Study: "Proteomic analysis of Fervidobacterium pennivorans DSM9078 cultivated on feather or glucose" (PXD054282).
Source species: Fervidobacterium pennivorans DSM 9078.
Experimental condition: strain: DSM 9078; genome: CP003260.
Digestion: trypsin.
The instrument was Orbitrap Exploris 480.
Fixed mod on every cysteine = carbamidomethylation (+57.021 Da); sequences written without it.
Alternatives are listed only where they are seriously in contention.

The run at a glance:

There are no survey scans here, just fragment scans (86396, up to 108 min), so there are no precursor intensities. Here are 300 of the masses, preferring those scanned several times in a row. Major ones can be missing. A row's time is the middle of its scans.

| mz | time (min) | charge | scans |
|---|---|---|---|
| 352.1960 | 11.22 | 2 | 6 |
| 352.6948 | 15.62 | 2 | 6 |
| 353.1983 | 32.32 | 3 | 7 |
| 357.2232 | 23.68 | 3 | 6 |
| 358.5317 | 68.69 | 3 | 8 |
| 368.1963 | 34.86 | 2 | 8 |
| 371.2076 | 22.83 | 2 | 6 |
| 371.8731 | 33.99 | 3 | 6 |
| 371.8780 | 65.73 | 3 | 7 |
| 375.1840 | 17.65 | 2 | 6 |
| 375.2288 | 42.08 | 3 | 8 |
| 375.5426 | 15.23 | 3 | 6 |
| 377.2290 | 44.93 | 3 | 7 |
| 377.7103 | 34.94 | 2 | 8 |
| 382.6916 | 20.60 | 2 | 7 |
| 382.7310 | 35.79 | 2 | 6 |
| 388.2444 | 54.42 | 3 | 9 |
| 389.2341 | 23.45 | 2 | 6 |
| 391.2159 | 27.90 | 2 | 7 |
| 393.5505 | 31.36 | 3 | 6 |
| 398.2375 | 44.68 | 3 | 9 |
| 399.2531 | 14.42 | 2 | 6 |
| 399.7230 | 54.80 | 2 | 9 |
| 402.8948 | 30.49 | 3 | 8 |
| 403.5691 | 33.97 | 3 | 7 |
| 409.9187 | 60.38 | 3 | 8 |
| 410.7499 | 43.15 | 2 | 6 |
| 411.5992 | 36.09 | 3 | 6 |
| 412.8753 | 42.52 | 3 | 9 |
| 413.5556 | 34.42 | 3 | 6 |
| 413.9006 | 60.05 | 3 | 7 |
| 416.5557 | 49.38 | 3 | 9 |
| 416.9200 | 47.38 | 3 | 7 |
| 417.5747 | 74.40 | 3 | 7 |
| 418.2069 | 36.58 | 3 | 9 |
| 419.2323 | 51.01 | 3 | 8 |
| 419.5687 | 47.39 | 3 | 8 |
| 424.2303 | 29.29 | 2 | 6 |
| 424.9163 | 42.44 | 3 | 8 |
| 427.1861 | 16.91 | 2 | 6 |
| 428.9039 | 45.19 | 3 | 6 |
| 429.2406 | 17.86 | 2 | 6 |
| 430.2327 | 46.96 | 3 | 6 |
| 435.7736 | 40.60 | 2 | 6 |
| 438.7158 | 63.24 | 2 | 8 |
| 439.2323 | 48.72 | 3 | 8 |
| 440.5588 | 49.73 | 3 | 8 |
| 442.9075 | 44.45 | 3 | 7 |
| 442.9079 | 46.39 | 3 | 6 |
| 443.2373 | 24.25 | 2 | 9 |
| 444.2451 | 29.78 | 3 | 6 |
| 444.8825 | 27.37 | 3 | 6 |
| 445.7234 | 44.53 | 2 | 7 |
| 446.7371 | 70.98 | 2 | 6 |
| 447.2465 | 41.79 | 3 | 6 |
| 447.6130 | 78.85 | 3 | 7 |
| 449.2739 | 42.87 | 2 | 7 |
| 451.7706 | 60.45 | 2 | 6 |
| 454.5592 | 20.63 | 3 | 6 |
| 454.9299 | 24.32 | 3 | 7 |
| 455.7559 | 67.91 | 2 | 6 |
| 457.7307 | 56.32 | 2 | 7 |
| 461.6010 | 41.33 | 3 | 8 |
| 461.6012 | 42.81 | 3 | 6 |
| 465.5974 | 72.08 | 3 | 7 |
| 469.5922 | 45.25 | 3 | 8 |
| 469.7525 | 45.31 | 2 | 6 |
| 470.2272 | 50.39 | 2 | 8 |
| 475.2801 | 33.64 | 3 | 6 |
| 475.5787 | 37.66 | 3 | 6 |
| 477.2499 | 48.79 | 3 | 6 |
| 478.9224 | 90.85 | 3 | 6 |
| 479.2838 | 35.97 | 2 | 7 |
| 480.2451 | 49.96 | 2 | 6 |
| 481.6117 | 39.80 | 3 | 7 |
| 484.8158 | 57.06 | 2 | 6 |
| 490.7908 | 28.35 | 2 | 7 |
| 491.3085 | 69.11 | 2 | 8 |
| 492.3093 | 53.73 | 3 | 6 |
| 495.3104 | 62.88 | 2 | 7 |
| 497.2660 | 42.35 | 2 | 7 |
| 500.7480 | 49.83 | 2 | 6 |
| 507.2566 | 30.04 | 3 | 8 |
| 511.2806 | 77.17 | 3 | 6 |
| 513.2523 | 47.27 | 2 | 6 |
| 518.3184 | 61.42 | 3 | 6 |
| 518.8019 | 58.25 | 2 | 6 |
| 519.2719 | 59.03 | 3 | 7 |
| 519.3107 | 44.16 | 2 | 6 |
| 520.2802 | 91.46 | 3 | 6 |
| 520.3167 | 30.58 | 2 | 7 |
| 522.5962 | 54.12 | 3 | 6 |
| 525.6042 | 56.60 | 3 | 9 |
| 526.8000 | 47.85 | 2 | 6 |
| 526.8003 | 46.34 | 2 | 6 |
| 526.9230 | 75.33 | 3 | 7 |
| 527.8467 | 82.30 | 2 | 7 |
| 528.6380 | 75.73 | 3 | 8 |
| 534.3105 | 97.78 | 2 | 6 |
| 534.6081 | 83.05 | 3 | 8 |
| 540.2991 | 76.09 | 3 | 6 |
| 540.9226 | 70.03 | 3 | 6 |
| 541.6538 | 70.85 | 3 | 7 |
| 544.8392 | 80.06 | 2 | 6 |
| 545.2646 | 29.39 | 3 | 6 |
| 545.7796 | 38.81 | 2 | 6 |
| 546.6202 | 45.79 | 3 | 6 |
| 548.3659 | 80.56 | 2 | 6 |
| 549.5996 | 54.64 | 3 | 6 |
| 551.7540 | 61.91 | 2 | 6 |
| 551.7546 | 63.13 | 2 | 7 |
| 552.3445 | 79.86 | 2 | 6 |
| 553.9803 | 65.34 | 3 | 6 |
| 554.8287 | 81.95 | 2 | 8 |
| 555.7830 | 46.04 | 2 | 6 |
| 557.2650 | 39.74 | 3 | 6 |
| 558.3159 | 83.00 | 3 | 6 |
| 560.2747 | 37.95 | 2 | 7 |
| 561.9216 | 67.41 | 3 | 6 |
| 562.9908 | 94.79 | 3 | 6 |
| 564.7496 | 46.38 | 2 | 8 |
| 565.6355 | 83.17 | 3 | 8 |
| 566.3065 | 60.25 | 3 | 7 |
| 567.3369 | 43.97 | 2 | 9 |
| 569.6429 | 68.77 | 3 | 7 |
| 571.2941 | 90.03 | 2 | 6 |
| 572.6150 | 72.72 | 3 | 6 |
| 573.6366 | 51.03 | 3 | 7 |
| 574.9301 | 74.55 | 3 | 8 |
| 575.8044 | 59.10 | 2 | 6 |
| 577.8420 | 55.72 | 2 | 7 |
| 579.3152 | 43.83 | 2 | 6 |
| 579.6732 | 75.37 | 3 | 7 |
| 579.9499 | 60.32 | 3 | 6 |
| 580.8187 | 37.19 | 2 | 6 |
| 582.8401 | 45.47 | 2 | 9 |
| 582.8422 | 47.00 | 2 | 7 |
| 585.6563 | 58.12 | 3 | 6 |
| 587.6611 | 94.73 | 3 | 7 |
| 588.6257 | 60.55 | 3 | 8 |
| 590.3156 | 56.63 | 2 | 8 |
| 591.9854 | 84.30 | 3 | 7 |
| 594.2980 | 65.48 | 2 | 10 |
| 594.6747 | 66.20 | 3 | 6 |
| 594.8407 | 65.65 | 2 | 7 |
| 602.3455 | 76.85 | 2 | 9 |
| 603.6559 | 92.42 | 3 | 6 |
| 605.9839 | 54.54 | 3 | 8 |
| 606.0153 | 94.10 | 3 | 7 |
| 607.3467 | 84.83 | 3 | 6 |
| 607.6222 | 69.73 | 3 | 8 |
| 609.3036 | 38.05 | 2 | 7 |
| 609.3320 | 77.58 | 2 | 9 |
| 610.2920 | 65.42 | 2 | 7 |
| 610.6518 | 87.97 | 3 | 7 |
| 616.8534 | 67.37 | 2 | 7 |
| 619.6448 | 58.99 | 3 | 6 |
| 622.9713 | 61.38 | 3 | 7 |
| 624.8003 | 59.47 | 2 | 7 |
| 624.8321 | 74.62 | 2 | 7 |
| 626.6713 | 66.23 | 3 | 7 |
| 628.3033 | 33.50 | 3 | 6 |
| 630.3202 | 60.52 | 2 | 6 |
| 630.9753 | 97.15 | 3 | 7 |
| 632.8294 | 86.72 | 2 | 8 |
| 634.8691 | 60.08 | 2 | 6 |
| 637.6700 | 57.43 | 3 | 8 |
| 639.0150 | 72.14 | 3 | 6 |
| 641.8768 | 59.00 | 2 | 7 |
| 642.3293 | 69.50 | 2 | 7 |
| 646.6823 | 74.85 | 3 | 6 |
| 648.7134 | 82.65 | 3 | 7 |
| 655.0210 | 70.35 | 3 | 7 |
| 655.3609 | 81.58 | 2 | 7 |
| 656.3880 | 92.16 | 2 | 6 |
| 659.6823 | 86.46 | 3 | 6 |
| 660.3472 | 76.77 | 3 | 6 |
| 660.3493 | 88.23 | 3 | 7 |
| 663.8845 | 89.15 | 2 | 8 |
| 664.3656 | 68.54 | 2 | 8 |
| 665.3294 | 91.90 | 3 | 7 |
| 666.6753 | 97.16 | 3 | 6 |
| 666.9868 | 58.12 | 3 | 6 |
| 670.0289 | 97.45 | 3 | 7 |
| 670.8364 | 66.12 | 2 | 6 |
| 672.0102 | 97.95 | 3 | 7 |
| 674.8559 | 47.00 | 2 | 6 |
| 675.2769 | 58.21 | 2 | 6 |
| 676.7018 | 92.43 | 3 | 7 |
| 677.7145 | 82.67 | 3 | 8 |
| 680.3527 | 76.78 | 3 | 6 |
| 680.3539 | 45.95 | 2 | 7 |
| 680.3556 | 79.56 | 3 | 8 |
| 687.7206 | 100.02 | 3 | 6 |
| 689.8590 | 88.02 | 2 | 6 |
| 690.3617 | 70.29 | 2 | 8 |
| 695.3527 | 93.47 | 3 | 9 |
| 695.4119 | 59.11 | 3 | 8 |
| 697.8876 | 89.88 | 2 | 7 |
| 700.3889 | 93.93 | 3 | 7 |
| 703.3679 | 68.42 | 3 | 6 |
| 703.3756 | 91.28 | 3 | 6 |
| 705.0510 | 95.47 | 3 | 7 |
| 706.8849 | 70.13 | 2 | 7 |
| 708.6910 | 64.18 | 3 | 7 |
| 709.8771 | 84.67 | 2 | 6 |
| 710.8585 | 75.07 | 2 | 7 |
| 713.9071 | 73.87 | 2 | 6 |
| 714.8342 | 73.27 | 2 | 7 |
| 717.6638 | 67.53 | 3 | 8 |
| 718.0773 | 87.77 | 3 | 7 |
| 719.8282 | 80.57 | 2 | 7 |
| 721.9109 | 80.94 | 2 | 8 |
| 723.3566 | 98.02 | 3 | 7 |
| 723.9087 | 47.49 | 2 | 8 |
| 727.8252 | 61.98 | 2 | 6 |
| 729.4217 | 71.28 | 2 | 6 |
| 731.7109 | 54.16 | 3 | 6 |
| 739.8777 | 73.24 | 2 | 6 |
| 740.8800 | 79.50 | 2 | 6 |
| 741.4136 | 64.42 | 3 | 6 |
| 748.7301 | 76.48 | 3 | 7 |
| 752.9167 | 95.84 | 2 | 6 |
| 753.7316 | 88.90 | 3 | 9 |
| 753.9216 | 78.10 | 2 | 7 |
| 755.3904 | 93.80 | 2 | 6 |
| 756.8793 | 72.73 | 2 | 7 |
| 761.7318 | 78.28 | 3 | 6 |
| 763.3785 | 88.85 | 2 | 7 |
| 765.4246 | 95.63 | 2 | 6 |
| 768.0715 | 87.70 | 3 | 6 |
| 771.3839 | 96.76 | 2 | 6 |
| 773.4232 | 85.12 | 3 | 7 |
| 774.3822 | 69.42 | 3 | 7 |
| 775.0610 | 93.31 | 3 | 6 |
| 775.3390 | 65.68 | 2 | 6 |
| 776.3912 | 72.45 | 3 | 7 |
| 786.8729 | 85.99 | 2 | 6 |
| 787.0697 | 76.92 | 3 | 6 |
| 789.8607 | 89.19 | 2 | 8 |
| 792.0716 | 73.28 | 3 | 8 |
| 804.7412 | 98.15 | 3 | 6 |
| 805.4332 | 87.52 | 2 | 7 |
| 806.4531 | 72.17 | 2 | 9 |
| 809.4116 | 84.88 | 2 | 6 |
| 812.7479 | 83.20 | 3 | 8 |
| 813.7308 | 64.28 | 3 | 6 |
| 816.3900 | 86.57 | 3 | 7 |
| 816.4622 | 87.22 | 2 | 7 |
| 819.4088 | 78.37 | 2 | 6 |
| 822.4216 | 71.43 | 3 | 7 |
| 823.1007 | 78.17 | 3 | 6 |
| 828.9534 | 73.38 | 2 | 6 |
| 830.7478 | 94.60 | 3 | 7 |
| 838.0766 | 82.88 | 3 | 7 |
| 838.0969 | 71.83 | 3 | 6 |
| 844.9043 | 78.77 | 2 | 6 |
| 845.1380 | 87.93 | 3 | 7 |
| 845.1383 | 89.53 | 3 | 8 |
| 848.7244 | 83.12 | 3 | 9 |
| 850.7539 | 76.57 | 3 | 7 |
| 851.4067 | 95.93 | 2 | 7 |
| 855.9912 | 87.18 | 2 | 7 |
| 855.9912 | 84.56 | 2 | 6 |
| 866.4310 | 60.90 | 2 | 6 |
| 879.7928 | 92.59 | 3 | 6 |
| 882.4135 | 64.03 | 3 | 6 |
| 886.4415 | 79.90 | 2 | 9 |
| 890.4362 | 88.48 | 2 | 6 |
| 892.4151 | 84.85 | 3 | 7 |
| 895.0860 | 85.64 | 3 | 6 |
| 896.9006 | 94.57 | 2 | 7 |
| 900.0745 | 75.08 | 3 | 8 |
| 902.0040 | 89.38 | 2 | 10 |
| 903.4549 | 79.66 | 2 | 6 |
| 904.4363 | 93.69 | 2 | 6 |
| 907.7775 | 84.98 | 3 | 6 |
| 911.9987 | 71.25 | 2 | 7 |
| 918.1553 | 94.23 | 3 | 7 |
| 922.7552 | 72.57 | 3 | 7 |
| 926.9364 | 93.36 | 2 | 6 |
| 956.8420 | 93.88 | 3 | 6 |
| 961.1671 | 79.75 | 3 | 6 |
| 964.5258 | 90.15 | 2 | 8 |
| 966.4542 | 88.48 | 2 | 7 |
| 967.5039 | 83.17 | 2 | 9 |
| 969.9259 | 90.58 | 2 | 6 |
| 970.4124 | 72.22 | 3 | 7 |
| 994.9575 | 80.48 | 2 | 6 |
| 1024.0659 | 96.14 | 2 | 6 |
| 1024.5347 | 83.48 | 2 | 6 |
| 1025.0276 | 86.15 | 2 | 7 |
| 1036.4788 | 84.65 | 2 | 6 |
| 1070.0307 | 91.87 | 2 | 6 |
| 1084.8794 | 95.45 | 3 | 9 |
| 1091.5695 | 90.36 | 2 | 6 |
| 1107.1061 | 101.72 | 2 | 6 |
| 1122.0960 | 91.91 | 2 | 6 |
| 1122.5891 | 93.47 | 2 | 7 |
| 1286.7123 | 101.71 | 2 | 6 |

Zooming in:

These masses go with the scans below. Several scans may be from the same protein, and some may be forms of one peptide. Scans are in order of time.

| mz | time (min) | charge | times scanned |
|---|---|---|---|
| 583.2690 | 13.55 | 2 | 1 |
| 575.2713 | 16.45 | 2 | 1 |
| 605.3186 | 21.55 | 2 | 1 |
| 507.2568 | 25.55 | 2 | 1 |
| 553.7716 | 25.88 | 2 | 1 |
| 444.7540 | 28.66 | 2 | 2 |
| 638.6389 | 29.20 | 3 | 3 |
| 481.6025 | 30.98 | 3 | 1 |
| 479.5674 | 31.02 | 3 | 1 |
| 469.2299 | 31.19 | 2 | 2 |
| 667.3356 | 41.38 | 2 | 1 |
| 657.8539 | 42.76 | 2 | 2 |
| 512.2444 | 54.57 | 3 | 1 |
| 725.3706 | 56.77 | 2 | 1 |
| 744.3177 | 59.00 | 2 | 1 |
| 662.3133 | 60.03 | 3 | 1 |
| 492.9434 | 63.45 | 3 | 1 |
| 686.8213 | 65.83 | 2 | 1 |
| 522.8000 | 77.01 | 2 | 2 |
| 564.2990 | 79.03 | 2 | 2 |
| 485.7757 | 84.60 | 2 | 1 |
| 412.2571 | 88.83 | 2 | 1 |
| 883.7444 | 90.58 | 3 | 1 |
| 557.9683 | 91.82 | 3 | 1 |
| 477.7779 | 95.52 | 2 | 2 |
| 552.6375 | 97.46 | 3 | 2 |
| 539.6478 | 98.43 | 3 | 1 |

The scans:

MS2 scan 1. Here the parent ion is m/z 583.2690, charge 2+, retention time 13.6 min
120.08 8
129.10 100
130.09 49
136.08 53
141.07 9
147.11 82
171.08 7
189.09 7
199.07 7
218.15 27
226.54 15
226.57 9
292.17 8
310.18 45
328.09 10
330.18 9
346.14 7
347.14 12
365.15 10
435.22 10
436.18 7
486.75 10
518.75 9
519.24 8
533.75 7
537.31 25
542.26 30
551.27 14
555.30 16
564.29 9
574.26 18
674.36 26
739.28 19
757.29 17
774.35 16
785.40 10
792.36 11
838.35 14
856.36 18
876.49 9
Proposed sequence: ESM[Oxidation]QHGAVYK (0.99)
From: Glycosidase (Ferpe_1926, H9UEN2)
Explained peaks: y1-H2O at 129.10, y1-NH3 at 130.09, immonium Y at 136.08, y1 at 147.11, a2 at 189.09, b2-H2O at 199.07, y2-H2O at 292.17, y2 at 310.18, y9-CH4SO^2 at 486.75, y9^2 at 518.75, y5 at 537.31, p-CH4SO^2 at 551.27, p-H2O^2 at 574.26, y6 at 674.36, b7-H2O at 739.28, b7 at 757.29, y7-NH3 at 785.40, b8-CH4SO at 792.36, b8-H2O at 838.35, b8 at 856.36

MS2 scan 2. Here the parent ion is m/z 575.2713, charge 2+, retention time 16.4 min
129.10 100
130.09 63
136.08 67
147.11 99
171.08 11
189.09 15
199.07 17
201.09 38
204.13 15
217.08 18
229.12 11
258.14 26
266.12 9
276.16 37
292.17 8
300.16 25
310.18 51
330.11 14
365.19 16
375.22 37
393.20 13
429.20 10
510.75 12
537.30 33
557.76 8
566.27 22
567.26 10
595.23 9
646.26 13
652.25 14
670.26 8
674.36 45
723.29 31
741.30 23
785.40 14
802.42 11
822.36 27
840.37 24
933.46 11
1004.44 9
Against scan 1, this peptide measures about 16.00 Da lighter. Shared peaks include scan 1's y1, y2, y5 and y6. Shifted by that mass, divided by the ion's charge: scan 1's b7 to 741.30, b8 to 840.37, y9^2 to 510.75.
Proposed sequence: ESMQHGAVYK (0.99)
From: Glycosidase (Ferpe_1926, H9UEN2)
Explained peaks: y1-H2O at 129.10, y1-NH3 at 130.09, immonium Y at 136.08, y1 at 147.11, a2 at 189.09, b2-H2O at 199.07, b2 at 217.08, int(QH) at 266.12, y2-H2O at 292.17, y2 at 310.18, b3-H2O at 330.11, int(HGAV) at 365.19, y7-NH3^2 at 393.20, y9^2 at 510.75, y5 at 537.30, p-H2O^2 at 566.27, b5-H2O at 595.23, b6-H2O at 652.25, b6 at 670.26, y6 at 674.36, b7-H2O at 723.29, b7 at 741.30, y7-NH3 at 785.40, y7 at 802.42, b8-H2O at 822.36, b8 at 840.37, y8 at 933.46

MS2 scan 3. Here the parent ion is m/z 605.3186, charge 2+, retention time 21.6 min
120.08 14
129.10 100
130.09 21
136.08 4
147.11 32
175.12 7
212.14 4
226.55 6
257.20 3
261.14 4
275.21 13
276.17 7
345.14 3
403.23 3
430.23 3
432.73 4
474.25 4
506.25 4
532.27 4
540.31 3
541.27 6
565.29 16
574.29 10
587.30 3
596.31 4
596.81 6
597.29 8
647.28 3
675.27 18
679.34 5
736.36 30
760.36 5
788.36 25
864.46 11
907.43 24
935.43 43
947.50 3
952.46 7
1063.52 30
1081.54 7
Proposed sequence: MEREELFKK (0.99)
From: Acyl carrier protein (acpP, H9UDJ4)
Explained peaks: immonium F at 120.08, y1-H2O at 129.10, y1-NH3 at 130.09, y1 at 147.11, y2-H2O at 257.20, y2 at 275.21, int(FK) at 276.17, b8^2 at 532.27, p-H2O^2 at 596.31, p-NH3^2 at 596.81, a5 at 647.28, b5 at 675.27, a6 at 760.36, b6 at 788.36, a7 at 907.43, b7 at 935.43, b8 at 1063.52

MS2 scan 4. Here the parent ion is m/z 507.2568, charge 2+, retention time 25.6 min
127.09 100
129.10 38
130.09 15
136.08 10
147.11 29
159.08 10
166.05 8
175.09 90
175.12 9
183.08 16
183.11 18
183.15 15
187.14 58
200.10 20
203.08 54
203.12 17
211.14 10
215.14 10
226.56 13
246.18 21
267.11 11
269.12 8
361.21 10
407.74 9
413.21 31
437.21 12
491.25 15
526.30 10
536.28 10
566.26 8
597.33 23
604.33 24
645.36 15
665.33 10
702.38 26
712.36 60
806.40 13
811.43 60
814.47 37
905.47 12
Proposed sequence: AMVDALHEK (0.99)
From: Glycosidase (Ferpe_1926, H9UEN2)
Explained peaks: y1-H2O at 129.10, y1-NH3 at 130.09, y1 at 147.11, a2 at 175.09, b2 at 203.08, y3 at 413.21, int(DALH) at 437.21, y4 at 526.30, y5 at 597.33, y6 at 712.36, y7 at 811.43

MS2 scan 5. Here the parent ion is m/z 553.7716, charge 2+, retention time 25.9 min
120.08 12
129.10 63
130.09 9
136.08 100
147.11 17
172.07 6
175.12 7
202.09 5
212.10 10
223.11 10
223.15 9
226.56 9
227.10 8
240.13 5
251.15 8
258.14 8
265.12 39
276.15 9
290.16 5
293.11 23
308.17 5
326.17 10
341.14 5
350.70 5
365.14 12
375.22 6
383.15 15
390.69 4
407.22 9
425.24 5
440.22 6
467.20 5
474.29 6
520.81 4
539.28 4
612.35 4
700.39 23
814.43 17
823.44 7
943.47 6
Proposed sequence: YENPEVVEK (0.99)
From: Glycosidase (Ferpe_1926, H9UEN2)
Explained peaks: y1-H2O at 129.10, y1-NH3 at 130.09, immonium Y at 136.08, y1 at 147.11, int(NP) at 212.10, int(PE) at 227.10, y2-H2O at 258.14, a2 at 265.12, y2 at 276.15, b2 at 293.11, int(PEV) at 326.17, int(ENP) at 341.14, y6^2 at 350.70, y3 at 375.22, int(PEVV) at 425.24, y4 at 474.29, y6 at 700.39, y7 at 814.43, y8 at 943.47

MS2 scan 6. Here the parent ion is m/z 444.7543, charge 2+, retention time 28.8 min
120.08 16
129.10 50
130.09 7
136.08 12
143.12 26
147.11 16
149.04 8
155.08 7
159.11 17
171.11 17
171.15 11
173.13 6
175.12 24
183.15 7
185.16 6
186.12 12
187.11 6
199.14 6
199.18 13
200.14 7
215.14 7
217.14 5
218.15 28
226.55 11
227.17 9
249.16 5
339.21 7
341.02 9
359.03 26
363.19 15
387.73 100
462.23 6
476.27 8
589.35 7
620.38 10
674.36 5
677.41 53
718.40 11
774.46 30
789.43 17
Proposed sequence: VAEIISEK (0.99)
From: Acyl carrier protein (acpP, H9UDJ4)
Explained peaks: y1-H2O at 129.10, y1-NH3 at 130.09, a2 at 143.12, y1 at 147.11, b2 at 171.11, y3 at 363.19, y4 at 476.27, y5 at 589.35, y6 at 718.40, y7 at 789.43

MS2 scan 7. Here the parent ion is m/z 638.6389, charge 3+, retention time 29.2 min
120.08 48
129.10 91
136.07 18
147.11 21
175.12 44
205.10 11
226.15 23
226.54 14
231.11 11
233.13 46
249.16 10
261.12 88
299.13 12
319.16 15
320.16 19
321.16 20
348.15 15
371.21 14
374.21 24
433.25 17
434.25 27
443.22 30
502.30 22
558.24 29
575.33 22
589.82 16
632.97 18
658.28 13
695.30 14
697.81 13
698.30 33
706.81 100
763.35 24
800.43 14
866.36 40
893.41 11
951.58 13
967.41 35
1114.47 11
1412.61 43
Proposed sequence: KPYLPSNFTGNHDMHR (0.99)
From: Glycosidase (Ferpe_1926, H9UEN2)
Explained peaks: immonium F at 120.08, immonium Y at 136.07, y1 at 175.12, b2 at 226.15, int(PY-CO) at 233.13, int(PY) at 261.12, int(PSN) at 299.13, y5^2 at 348.15, b3-H2O at 371.21, int(PYL) at 374.21, y3 at 443.22, b4 at 502.30, y4 at 558.24, p-NH3^3 at 632.97, y11^2 at 658.28, y5 at 695.30, y12-H2O^2 at 697.81, y12-NH3^2 at 698.30, y12^2 at 706.81, y13^2 at 763.35, b7 at 800.43, y7 at 866.36, y15^2 at 893.41, y8 at 967.41, y9 at 1114.47, y12 at 1412.61

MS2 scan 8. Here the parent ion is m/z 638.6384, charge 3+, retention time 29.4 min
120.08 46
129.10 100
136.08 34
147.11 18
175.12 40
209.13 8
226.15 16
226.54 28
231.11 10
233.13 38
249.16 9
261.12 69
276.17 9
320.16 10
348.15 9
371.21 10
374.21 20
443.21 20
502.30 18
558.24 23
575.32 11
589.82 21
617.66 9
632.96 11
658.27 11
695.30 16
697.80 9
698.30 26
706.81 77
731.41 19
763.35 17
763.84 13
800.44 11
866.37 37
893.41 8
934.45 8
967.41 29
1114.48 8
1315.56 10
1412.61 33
The same precursor as scan 7 and at about the same time. Shared peaks include that scan's y7, y8, y9, y11^2, y12, y12^2, y13^2 and y15^2.
Proposed sequence: KPYLPSNFTGNHDMHR (0.99)
From: Glycosidase (Ferpe_1926, H9UEN2)
Explained peaks: immonium F at 120.08, immonium Y at 136.08, y1 at 175.12, b2-NH3 at 209.13, b2 at 226.15, int(PY-CO) at 233.13, int(PY) at 261.12, y5^2 at 348.15, b3-H2O at 371.21, int(PYL) at 374.21, y3 at 443.21, b4 at 502.30, y4 at 558.24, p-NH3^3 at 632.96, y11^2 at 658.27, y5 at 695.30, y12-H2O^2 at 697.80, y12-NH3^2 at 698.30, y12^2 at 706.81, y13^2 at 763.35, b7 at 800.44, y7 at 866.37, y15^2 at 893.41, y8 at 967.41, y9 at 1114.48, y11 at 1315.56, y12 at 1412.61

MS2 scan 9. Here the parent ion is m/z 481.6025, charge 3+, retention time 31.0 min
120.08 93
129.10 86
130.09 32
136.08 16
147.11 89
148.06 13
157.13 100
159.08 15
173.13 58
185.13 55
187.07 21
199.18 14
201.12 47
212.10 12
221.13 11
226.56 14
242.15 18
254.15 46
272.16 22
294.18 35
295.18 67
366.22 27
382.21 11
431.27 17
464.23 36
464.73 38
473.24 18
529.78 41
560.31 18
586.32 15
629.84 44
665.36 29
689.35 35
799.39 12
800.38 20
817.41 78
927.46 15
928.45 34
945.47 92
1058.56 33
Proposed sequence: LASLIQQEEQRK (0.99)
From: Glycosidase (Ferpe_1926, H9UEN2)
Explained peaks: y1-H2O at 129.10, y1-NH3 at 130.09, y1 at 147.11, a2 at 157.13, int(AS) at 159.08, int(SL-CO) at 173.13, b2 at 185.13, int(SL) at 201.12, int(IQ) at 242.15, b3-H2O at 254.15, b3 at 272.16, y3 at 431.27, y7-NH3^2 at 464.73, y7^2 at 473.24, y8^2 at 529.78, y4 at 560.31, y9^2 at 586.32, y10^2 at 629.84, y11^2 at 665.36, y5 at 689.35, y6-NH3 at 800.38, y6 at 817.41, y7-H2O at 927.46, y7-NH3 at 928.45, y7 at 945.47, y8 at 1058.56

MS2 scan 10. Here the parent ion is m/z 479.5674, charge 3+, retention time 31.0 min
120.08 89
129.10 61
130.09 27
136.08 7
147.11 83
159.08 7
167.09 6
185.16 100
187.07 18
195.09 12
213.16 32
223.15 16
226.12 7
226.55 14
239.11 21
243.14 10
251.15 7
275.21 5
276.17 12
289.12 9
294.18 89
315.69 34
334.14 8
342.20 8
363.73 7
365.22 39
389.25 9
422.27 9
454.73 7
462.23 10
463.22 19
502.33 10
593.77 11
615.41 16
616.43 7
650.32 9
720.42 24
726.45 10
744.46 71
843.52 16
Proposed sequence: HIYDYDIREGR (0.90)
From: Glycosidase (Ferpe_1926, H9UEN2)
Explained peaks: immonium Y at 136.08, a2 at 223.15, b2 at 251.15, y5^2 at 315.69, y7^2 at 454.73, y9^2 at 593.77, y10^2 at 650.32

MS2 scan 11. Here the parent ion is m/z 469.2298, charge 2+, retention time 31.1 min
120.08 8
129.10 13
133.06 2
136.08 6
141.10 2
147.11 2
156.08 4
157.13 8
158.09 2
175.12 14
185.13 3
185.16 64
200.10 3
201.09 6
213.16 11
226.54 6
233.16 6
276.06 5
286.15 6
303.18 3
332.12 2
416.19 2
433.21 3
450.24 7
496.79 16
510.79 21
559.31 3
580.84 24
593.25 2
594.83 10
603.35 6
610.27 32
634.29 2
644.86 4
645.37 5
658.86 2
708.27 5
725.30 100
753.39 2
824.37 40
Proposed sequence: IVDCFQR (0.99)
From: Glycosidase (Ferpe_1926, H9UEN2)
Explained peaks: immonium F at 120.08, y1-NH3 at 158.09, y1 at 175.12, a2 at 185.16, b2 at 213.16, int(DC) at 276.06, y2-NH3 at 286.15, y2 at 303.18, y3-NH3 at 433.21, y3 at 450.24, y4-NH3 at 593.25, y4 at 610.27, y5-NH3 at 708.27, y5 at 725.30, y6 at 824.37

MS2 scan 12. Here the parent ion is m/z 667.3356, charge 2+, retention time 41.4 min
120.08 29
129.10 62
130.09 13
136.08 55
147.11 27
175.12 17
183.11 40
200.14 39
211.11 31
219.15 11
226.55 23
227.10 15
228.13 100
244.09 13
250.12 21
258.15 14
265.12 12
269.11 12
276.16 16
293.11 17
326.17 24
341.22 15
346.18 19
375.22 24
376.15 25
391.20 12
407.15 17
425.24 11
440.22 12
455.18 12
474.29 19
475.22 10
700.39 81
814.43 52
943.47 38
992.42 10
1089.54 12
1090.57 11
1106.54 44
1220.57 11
Compared with scan 5, the neutral mass is about 227.13 Da heavier. The peaks in common include that scan's y1, y2, y3, y4, y6, y7 and y8.
Proposed sequence: LNYENPEVVEK (0.99)
From: Glycosidase (Ferpe_1926, H9UEN2)
Explained peaks: y1-H2O at 129.10, y1-NH3 at 130.09, immonium Y at 136.08, y1 at 147.11, a2 at 200.14, b2-NH3 at 211.11, int(PE) at 227.10, b2 at 228.13, int(EN) at 244.09, y2-H2O at 258.15, int(YE-CO) at 265.12, y2 at 276.16, int(YE) at 293.11, int(PEV) at 326.17, y3 at 375.22, b3 at 391.20, int(NYE) at 407.15, int(NPEV) at 440.22, y4 at 474.29, y6 at 700.39, y7 at 814.43, y8 at 943.47, y9 at 1106.54, y10 at 1220.57

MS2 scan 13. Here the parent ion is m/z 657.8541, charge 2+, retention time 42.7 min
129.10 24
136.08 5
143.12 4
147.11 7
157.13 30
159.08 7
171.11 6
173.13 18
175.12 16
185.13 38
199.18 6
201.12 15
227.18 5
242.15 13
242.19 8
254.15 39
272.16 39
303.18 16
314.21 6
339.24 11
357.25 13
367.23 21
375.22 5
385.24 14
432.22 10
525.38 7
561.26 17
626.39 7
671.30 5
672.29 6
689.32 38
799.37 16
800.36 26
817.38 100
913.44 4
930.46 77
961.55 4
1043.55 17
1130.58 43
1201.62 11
Against scan 9, this peptide measures about 128.09 Da lighter. The peaks in common include that scan's b2 and b3. Moved by the same mass: that scan's y3 to 303.18 (y2 here), y4 to 432.22 (y3 here), y5 to 561.26 (y4 here), y6 to 689.32 (y5 here), y7 to 817.38 (y6 here).
Proposed sequence: LASLIQQEEQR (0.99)
From: Glycosidase (Ferpe_1926, H9UEN2)
Explained peaks: a2 at 157.13, int(AS) at 159.08, int(SL-CO) at 173.13, y1 at 175.12, b2 at 185.13, int(LI-CO) at 199.18, int(SL) at 201.12, int(LI) at 227.18, int(IQ) at 242.15, b3-H2O at 254.15, b3 at 272.16, y2 at 303.18, int(SLI) at 314.21, a4 at 357.25, b4-H2O at 367.23, b4 at 385.24, y3 at 432.22, y4 at 561.26, b6 at 626.39, y5-NH3 at 672.29, y5 at 689.32, y6-H2O at 799.37, y6-NH3 at 800.36, y6 at 817.38, y7-NH3 at 913.44, y7 at 930.46, y8 at 1043.55, y9 at 1130.58, y10 at 1201.62

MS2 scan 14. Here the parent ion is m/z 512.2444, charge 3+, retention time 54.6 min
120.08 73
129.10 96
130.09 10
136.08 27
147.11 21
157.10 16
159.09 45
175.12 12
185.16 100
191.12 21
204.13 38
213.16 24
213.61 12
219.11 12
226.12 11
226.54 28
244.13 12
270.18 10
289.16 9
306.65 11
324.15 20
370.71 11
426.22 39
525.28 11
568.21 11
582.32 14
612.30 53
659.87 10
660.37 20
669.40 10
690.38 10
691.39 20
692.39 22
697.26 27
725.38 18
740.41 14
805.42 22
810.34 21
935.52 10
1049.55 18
Proposed sequence: HWDEELLWHNR (0.99)
From: Glycosidase (Ferpe_1926, H9UEN2)
Explained peaks: immonium W at 159.09, y1 at 175.12, y3^2 at 213.61, y2 at 289.16, y4^2 at 306.65, b2 at 324.15, y3 at 426.22, b4 at 568.21, y4 at 612.30, b5 at 697.26, y5 at 725.38, b6 at 810.34

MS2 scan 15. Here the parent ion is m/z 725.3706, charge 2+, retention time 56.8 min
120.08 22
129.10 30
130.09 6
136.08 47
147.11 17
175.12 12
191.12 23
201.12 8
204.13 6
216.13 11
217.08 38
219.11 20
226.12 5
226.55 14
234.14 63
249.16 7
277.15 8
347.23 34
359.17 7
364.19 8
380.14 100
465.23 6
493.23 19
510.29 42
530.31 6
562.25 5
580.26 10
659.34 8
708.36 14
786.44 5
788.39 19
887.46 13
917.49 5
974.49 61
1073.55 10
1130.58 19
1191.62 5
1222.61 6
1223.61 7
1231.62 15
Proposed sequence: AFTGVSVEEQLNR (0.99)
From: Glycosidase (Ferpe_1926, H9UEN2)
Explained peaks: immonium F at 120.08, y1 at 175.12, a2 at 191.12, b2 at 219.11, b4-H2O at 359.17, y4 at 530.31, y5 at 659.34, y6 at 788.39, y7 at 887.46, y8 at 974.49, y9 at 1073.55, y10 at 1130.58, y11 at 1231.62

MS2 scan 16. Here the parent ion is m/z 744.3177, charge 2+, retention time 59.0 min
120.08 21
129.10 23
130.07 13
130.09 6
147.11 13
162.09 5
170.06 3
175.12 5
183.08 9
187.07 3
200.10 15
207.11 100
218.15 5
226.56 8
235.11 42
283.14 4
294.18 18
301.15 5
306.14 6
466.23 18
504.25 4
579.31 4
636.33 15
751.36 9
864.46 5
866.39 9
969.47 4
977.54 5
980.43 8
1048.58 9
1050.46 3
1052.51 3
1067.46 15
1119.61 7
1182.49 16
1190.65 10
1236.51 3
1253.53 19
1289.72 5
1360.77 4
Proposed sequence: SFADSNDDGIGDFK (0.99)
From: Glycosidase (Ferpe_1926, H9UEN2)
Explained peaks: immonium F at 120.08, y1-H2O at 129.10, y1-NH3 at 130.09, y1 at 147.11, int(AD) at 187.07, a2 at 207.11, b2 at 235.11, y2 at 294.18, b3 at 306.14, y4 at 466.23, y5 at 579.31, y6 at 636.33, y7 at 751.36, y8 at 866.39, y9 at 980.43, y10 at 1067.46, y11 at 1182.49, y12-NH3 at 1236.51, y12 at 1253.53

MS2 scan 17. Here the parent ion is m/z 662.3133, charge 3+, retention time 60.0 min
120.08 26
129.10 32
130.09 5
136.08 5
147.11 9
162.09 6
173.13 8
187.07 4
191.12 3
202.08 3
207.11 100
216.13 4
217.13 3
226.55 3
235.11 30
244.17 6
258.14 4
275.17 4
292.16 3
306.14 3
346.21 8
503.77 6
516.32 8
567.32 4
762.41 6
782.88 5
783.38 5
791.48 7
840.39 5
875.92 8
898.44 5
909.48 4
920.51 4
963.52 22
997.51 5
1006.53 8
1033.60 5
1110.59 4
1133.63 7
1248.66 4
Relative to scan 16, the neutral mass is about 497.30 Da heavier. The peaks in common include that scan's b2, b3 and y1. Moved by the same mass: that scan's y2 to 791.48 (y7 here), y4 to 963.52 (y9 here), y6 to 1133.63 (y11 here), y7 to 1248.66 (y12 here).
Proposed sequence: SFADSNDDGIGDFKGIAQK (0.99)
From: Glycosidase (Ferpe_1926, H9UEN2)
Explained peaks: immonium F at 120.08, y1-H2O at 129.10, y1-NH3 at 130.09, y1 at 147.11, int(AD) at 187.07, int(SN) at 202.08, a2 at 207.11, b2 at 235.11, y2-NH3 at 258.14, y2 at 275.17, b3 at 306.14, y3 at 346.21, y5 at 516.32, y11^2 at 567.32, y15^2 at 782.88, y15^2 isotope at 783.38, y7 at 791.48, y16^2 at 840.39, y17^2 at 875.92, y9 at 963.52, y11 at 1133.63, y12 at 1248.66

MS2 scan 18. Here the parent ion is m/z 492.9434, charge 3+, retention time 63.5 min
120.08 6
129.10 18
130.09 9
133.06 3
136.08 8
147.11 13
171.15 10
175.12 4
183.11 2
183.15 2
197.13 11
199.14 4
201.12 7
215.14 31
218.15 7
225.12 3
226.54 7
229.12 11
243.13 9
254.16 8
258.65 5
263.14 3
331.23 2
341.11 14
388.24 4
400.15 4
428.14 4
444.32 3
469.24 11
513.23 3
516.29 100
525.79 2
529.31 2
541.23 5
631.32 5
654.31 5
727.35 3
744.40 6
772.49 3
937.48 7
Proposed sequence: VVIDLPLNHVSDR (0.90)
From: Glycosidase (Ferpe_1926, H9UEN2)
Explained peaks: a2 at 171.15, y1 at 175.12, b2 at 199.14, y8^2 at 469.24, y9^2 at 525.79, y6 at 727.35, y8 at 937.48

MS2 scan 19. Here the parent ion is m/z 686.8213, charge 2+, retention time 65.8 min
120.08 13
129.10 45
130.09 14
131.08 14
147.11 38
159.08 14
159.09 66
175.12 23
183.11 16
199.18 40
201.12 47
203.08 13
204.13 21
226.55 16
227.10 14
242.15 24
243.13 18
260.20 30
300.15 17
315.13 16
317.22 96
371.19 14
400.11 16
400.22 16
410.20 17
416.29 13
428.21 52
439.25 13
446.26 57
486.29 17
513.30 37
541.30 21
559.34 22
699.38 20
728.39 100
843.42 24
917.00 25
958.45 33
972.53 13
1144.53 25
Proposed sequence: EVWDDPEIVDR (0.99)
From: Glycosidase (Ferpe_1926, H9UEN2)
Explained peaks: immonium W at 159.09, y1 at 175.12, a2 at 201.12, int(PEIV) at 439.25, y6 at 728.39, y7 at 843.42, y8 at 958.45, y9 at 1144.53

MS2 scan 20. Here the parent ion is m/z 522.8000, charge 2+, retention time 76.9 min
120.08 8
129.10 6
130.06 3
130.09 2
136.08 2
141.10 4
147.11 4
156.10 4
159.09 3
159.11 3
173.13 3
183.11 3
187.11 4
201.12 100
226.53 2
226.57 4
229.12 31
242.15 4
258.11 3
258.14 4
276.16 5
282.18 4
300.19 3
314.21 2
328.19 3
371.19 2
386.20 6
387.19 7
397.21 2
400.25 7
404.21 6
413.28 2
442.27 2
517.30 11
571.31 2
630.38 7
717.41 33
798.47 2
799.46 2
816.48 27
Proposed sequence: DIVSLLQEK (0.99)
From: Acyl carrier protein (acpP, H9UDJ4)
Explained peaks: y1-H2O at 129.10, y1-NH3 at 130.09, y1 at 147.11, int(VS-CO) at 159.11, int(VS) at 187.11, a2 at 201.12, b2 at 229.12, int(LQ) at 242.15, int(QE) at 258.11, y2-H2O at 258.14, y2 at 276.16, a3 at 300.19, int(SLL) at 314.21, b3 at 328.19, int(LQE) at 371.19, y3-H2O at 386.20, y3-NH3 at 387.19, b4-H2O at 397.21, y3 at 404.21, int(IVSL) at 413.28, int(SLLQ) at 442.27, y4 at 517.30, y5 at 630.38, y6 at 717.41, y7-H2O at 798.47, y7-NH3 at 799.46, y7 at 816.48

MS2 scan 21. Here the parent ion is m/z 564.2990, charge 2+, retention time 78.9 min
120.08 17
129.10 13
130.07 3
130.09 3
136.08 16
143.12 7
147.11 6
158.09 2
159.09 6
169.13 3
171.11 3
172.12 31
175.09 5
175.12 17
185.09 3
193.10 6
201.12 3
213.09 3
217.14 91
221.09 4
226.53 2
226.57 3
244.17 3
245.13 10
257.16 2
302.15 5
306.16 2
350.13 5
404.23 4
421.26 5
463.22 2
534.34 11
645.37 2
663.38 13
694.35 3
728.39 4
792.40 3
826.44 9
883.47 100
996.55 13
Proposed sequence: MIGYEIFVR (0.99)
From: Glycosidase (Ferpe_1926, H9UEN2)
Explained peaks: immonium F at 120.08, immonium Y at 136.08, int(IG-CO) at 143.12, y1-NH3 at 158.09, int(IG) at 171.11, y1 at 175.12, int(GY-CO) at 193.10, a2 at 217.14, int(GY) at 221.09, b2 at 245.13, y2-NH3 at 257.16, b3 at 302.15, int(GYE) at 350.13, y3-NH3 at 404.23, y3 at 421.26, int(IGYE) at 463.22, y4 at 534.34, y5-H2O at 645.37, y5 at 663.38, y6 at 826.44, y7 at 883.47, y8 at 996.55

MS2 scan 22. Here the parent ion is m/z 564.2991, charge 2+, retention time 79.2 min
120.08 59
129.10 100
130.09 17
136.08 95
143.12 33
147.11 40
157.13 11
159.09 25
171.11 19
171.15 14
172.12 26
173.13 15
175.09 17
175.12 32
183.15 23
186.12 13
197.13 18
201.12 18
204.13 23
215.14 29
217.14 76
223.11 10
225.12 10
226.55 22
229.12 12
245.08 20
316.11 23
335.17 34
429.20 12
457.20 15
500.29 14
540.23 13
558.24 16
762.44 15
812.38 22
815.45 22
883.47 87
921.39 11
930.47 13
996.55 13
Same precursor as scan 21 and at about the same time. The peaks in common include that scan's y1, y7 and y8.
Proposed sequence: MIGYEIFVR (0.90)
From: Glycosidase (Ferpe_1926, H9UEN2)
Explained peaks: immonium F at 120.08, immonium Y at 136.08, y1 at 175.12, a2 at 217.14, y7 at 883.47, y8 at 996.55

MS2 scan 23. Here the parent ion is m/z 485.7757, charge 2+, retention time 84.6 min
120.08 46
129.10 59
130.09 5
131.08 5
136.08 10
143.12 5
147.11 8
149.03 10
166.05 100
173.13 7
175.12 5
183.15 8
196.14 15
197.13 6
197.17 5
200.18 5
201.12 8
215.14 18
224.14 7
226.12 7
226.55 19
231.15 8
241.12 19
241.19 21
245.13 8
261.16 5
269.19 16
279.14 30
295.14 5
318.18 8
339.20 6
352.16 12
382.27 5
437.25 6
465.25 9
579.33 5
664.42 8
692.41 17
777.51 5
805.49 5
Proposed sequence: KVFFGLLM[Oxidation] (0.50) or something unlisted (0.50)
From: Glycosidase (Ferpe_1926, H9UEN2), if the peptide is right
Explained peaks: immonium F at 120.08, y1 at 166.05, a2 at 200.18, y2-CH4SO at 215.14, y2 at 279.14, int(FGL) at 318.18, int(FFG) at 352.16, int(FFGL) at 465.25, b5 at 579.33, a6 at 664.42, b6 at 692.41, b7 at 805.49

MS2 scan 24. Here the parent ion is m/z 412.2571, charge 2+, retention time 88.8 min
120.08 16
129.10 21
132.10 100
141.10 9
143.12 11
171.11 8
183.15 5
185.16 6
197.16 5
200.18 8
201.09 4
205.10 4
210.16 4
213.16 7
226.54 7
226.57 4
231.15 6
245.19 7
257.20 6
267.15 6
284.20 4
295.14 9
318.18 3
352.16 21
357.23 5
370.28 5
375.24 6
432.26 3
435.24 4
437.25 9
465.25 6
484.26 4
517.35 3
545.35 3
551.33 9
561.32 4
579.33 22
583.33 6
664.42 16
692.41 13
Proposed sequence: KVFFGLL (0.80) or something unlisted (0.20)
From: Glycosidase (Ferpe_1926, H9UEN2), if the peptide is right
Explained peaks: immonium F at 120.08, y1 at 132.10, int(GL-CO) at 143.12, int(GL) at 171.11, a2 at 200.18, int(FG) at 205.10, b2-H2O at 210.16, y2 at 245.19, int(FF-CO) at 267.15, y3-H2O at 284.20, int(FF) at 295.14, int(FGL) at 318.18, int(FFG) at 352.16, b3-H2O at 357.23, b3 at 375.24, int(FFGL) at 465.25, a5 at 551.33, b5-H2O at 561.32, b5 at 579.33, a6 at 664.42, b6 at 692.41

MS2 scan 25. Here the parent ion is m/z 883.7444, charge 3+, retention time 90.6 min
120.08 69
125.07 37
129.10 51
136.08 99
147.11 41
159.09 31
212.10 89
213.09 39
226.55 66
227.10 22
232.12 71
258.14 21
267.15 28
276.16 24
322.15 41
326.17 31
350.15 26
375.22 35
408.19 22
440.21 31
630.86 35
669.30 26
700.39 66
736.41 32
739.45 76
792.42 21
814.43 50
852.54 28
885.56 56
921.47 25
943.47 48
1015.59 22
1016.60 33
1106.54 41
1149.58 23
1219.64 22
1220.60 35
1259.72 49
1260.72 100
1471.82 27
Compared with scan 12, this peptide measures about 1315.55 Da heavier. Shared peaks include that scan's y1, y2, y3, y6, y7, y8 and y9.
Proposed sequence: WYYGVFGGSSPDLNYENPEVVEK (0.90)
From: Glycosidase (Ferpe_1926, H9UEN2)
Explained peaks: immonium F at 120.08, y1-H2O at 129.10, immonium Y at 136.08, y1 at 147.11, immonium W at 159.09, y2-H2O at 258.14, y2 at 276.16, a2 at 322.15, int(PDL) at 326.17, b2 at 350.15, y3 at 375.22, int(PDLN) at 440.21, b5 at 669.30, y6 at 700.39, y7 at 814.43, y8 at 943.47, y9 at 1106.54
Probable co-eluting peptide: LVQMYKEVIDPAIEVEGDNVIFK (3+, m/z 883.80): y7 at 792.42, y8 at 921.47, y10 at 1149.58, b10 at 1219.64

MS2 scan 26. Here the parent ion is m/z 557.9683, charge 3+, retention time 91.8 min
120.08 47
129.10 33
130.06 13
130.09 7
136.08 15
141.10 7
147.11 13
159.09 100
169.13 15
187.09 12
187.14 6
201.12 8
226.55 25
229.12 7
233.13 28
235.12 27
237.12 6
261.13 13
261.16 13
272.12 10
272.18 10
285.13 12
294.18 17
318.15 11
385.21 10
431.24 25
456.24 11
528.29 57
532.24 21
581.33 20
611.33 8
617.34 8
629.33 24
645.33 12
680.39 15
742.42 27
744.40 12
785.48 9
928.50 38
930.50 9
Proposed sequence: M[Oxidation]LGVDLVWLTPHFK (0.99)
From: Glycosidase (Ferpe_1926, H9UEN2)
Explained peaks: immonium F at 120.08, y1-H2O at 129.10, y1-NH3 at 130.09, y1 at 147.11, immonium W at 159.09, int(DL-CO) at 201.12, int(DL) at 229.12, a2 at 233.13, int(PH) at 235.12, b2 at 261.13, int(GVD) at 272.12, int(HF) at 285.13, y2 at 294.18, b3 at 318.15, int(LGVD) at 385.21, y3 at 431.24, y7-NH3^2 at 456.24, y4 at 528.29, b5 at 532.24, b6-CH4SO at 581.33, y5-H2O at 611.33, b6 at 645.33, b7-CH4SO at 680.39, y6 at 742.42, b7 at 744.40, y7 at 928.50

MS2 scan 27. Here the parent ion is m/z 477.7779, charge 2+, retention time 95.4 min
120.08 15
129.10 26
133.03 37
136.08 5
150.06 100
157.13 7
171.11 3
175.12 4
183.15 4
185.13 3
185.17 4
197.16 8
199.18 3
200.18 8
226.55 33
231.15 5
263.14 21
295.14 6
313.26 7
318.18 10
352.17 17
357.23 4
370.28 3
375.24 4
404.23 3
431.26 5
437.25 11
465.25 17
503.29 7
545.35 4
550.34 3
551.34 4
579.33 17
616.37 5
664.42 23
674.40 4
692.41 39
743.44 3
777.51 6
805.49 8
Proposed sequence: KVFFGLLM (0.95)
From: Glycosidase (Ferpe_1926, H9UEN2)
Explained peaks: immonium F at 120.08, y1 at 150.06, int(GL) at 171.11, a2 at 200.18, y2 at 263.14, int(FF) at 295.14, int(FGL) at 318.18, int(FFG) at 352.17, b3-H2O at 357.23, b3 at 375.24, int(FGLL) at 431.26, int(FFGL) at 465.25, a5 at 551.34, b5 at 579.33, a6 at 664.42, b6-H2O at 674.40, b6 at 692.41, a7 at 777.51, b7 at 805.49

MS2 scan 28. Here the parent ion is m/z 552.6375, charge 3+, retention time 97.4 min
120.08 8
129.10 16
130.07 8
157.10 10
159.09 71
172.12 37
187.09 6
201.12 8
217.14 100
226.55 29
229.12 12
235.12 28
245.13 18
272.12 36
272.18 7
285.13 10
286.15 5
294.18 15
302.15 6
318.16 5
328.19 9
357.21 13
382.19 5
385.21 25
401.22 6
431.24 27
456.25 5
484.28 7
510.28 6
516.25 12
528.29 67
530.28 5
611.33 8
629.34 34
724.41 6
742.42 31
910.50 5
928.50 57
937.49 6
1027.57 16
Compared with scan 26, the neutral mass is about 15.99 Da lighter. The peaks in common include scan 26's y2, y3, y4, y6 and y7. Moved by the same mass: scan 26's b2 to 245.13, b3 to 302.15, b5 to 516.25, b6 to 629.34.
Proposed sequence: MLGVDLVWLTPHFK (0.99)
From: Glycosidase (Ferpe_1926, H9UEN2)
Explained peaks: immonium F at 120.08, y1-H2O at 129.10, int(GV) at 157.10, immonium W at 159.09, int(DL-CO) at 201.12, a2 at 217.14, int(DL) at 229.12, int(PH) at 235.12, b2 at 245.13, int(GVD) at 272.12, int(HF) at 285.13, y2 at 294.18, b3 at 302.15, int(VDL) at 328.19, int(PHF) at 382.19, int(LGVD) at 385.21, b4 at 401.22, y3 at 431.24, y4-H2O at 510.28, b5 at 516.25, y4 at 528.29, b6-H2O at 611.33, b6 at 629.34, y6-H2O at 724.41, y6 at 742.42, y7-H2O at 910.50, y7 at 928.50, b9 at 1027.57

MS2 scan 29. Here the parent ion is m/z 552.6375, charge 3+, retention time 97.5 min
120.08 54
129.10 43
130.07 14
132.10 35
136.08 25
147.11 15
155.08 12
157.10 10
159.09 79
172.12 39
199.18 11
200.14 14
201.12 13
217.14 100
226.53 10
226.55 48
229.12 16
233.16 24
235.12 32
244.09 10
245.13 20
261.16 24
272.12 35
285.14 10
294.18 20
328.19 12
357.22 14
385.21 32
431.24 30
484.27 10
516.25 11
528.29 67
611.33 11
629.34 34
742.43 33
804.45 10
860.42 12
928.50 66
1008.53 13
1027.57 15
Same precursor as scan 28 and at about the same time. The peaks in common include that scan's b5, b6, b9, y2, y3, y4, y6 and y7.
Proposed sequence: MLGVDLVWLTPHFK (0.99)
From: Glycosidase (Ferpe_1926, H9UEN2)
Explained peaks: immonium F at 120.08, y1-H2O at 129.10, y1 at 147.11, int(GV) at 157.10, immonium W at 159.09, int(DL-CO) at 201.12, a2 at 217.14, int(DL) at 229.12, int(PH) at 235.12, b2 at 245.13, int(GVD) at 272.12, int(HF) at 285.14, y2 at 294.18, int(VDL) at 328.19, int(LGVD) at 385.21, y3 at 431.24, b5 at 516.25, y4 at 528.29, b6-H2O at 611.33, b6 at 629.34, y6 at 742.43, y7 at 928.50, b9 at 1027.57

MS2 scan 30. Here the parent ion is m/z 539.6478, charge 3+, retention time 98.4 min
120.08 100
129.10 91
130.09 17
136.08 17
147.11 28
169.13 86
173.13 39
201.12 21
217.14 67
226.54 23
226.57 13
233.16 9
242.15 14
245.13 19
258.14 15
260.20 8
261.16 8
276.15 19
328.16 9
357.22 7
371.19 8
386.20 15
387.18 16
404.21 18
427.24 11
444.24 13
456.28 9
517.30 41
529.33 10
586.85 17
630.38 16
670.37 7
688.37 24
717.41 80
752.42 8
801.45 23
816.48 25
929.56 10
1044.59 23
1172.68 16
Compared with scan 20, the neutral mass is about 572.34 Da heavier. Shared peaks include scan 20's y1, y2, y3, y4, y5, y6 and y7. Moved by the same mass: that scan's b2 to 801.45 (b7 here).
Proposed sequence: LMTVKDIVSLLQEK (0.99)
From: Acyl carrier protein (acpP, H9UDJ4)
Explained peaks: y1-H2O at 129.10, y1-NH3 at 130.09, y1 at 147.11, int(TV-CO) at 173.13, int(TV) at 201.12, a2 at 217.14, int(LQ) at 242.15, b2 at 245.13, y2-H2O at 258.14, y2 at 276.15, int(LQE) at 371.19, y3-H2O at 386.20, y3-NH3 at 387.18, y3 at 404.21, b4-H2O at 427.24, int(TVKD) at 444.24, y8-H2O^2 at 456.28, y4 at 517.30, y10^2 at 586.85, y5 at 630.38, b6 at 688.37, y6 at 717.41, y13^2 at 752.42, b7 at 801.45, y7 at 816.48, y8 at 929.56, y9 at 1044.59, y10 at 1172.68

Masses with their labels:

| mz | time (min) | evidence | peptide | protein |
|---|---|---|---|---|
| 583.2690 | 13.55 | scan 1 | ESM[Oxidation]QHGAVYK | Glycosidase (H9UEN2) |
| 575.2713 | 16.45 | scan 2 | ESMQHGAVYK | Glycosidase (H9UEN2) |
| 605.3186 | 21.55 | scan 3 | MEREELFKK | acpP |
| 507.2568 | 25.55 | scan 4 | AMVDALHEK | Glycosidase (H9UEN2) |
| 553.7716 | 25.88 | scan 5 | YENPEVVEK | Glycosidase (H9UEN2) |
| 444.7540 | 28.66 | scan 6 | VAEIISEK | acpP |
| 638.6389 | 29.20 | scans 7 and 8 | KPYLPSNFTGNHDMHR | Glycosidase (H9UEN2) |
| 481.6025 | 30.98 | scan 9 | LASLIQQEEQRK | Glycosidase (H9UEN2) |
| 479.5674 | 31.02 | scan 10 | HIYDYDIREGR | Glycosidase (H9UEN2) |
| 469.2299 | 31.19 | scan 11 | IVDCFQR | Glycosidase (H9UEN2) |
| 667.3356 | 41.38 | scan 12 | LNYENPEVVEK | Glycosidase (H9UEN2) |
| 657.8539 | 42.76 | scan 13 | LASLIQQEEQR | Glycosidase (H9UEN2) |
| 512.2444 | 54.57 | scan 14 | HWDEELLWHNR | Glycosidase (H9UEN2) |
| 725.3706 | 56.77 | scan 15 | AFTGVSVEEQLNR | Glycosidase (H9UEN2) |
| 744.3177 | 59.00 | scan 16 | SFADSNDDGIGDFK | Glycosidase (H9UEN2) |
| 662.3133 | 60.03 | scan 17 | SFADSNDDGIGDFKGIAQK | Glycosidase (H9UEN2) |
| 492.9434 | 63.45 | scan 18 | VVIDLPLNHVSDR | Glycosidase (H9UEN2) |
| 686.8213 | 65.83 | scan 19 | EVWDDPEIVDR | Glycosidase (H9UEN2) |
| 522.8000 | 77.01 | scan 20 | DIVSLLQEK | acpP |
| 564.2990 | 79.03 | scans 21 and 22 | MIGYEIFVR | Glycosidase (H9UEN2) |
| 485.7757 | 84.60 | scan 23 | KVFFGLLM[Oxidation] (only a guess) | Glycosidase (H9UEN2), if the peptide is right |
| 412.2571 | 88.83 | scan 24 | KVFFGLL (uncertain) | Glycosidase (H9UEN2), if the peptide is right |
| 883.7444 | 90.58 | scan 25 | WYYGVFGGSSPDLNYENPEVVEK | Glycosidase (H9UEN2) |
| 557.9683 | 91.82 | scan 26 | M[Oxidation]LGVDLVWLTPHFK | Glycosidase (H9UEN2) |
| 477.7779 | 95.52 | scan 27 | KVFFGLLM | Glycosidase (H9UEN2) |
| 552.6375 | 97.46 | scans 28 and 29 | MLGVDLVWLTPHFK | Glycosidase (H9UEN2) |
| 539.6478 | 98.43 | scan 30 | LMTVKDIVSLLQEK | acpP |

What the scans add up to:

- Scans 1, 2, 4, 5, 7, 8, 9, 10, 11, 12, 13, 14, 15, 16, 17, 18, 19, 21, 22, 25, 26, 27, 28 and 29: 19 peptides of Glycosidase (Ferpe_1926, H9UEN2). These scans cover residues 1-28, 34-47, 74-82, 86-98, 130-140, 144-166, 189-199, 231-241, 260-276, 281-315 and 369-381 of its 454 residues. Scans 23 and 24 may belong here too.
- Scans 3, 6, 20 and 30: 4 peptides of Acyl carrier protein (acpP, H9UDJ4). These scans cover residues 1-17 and 65-78 of its 83 residues.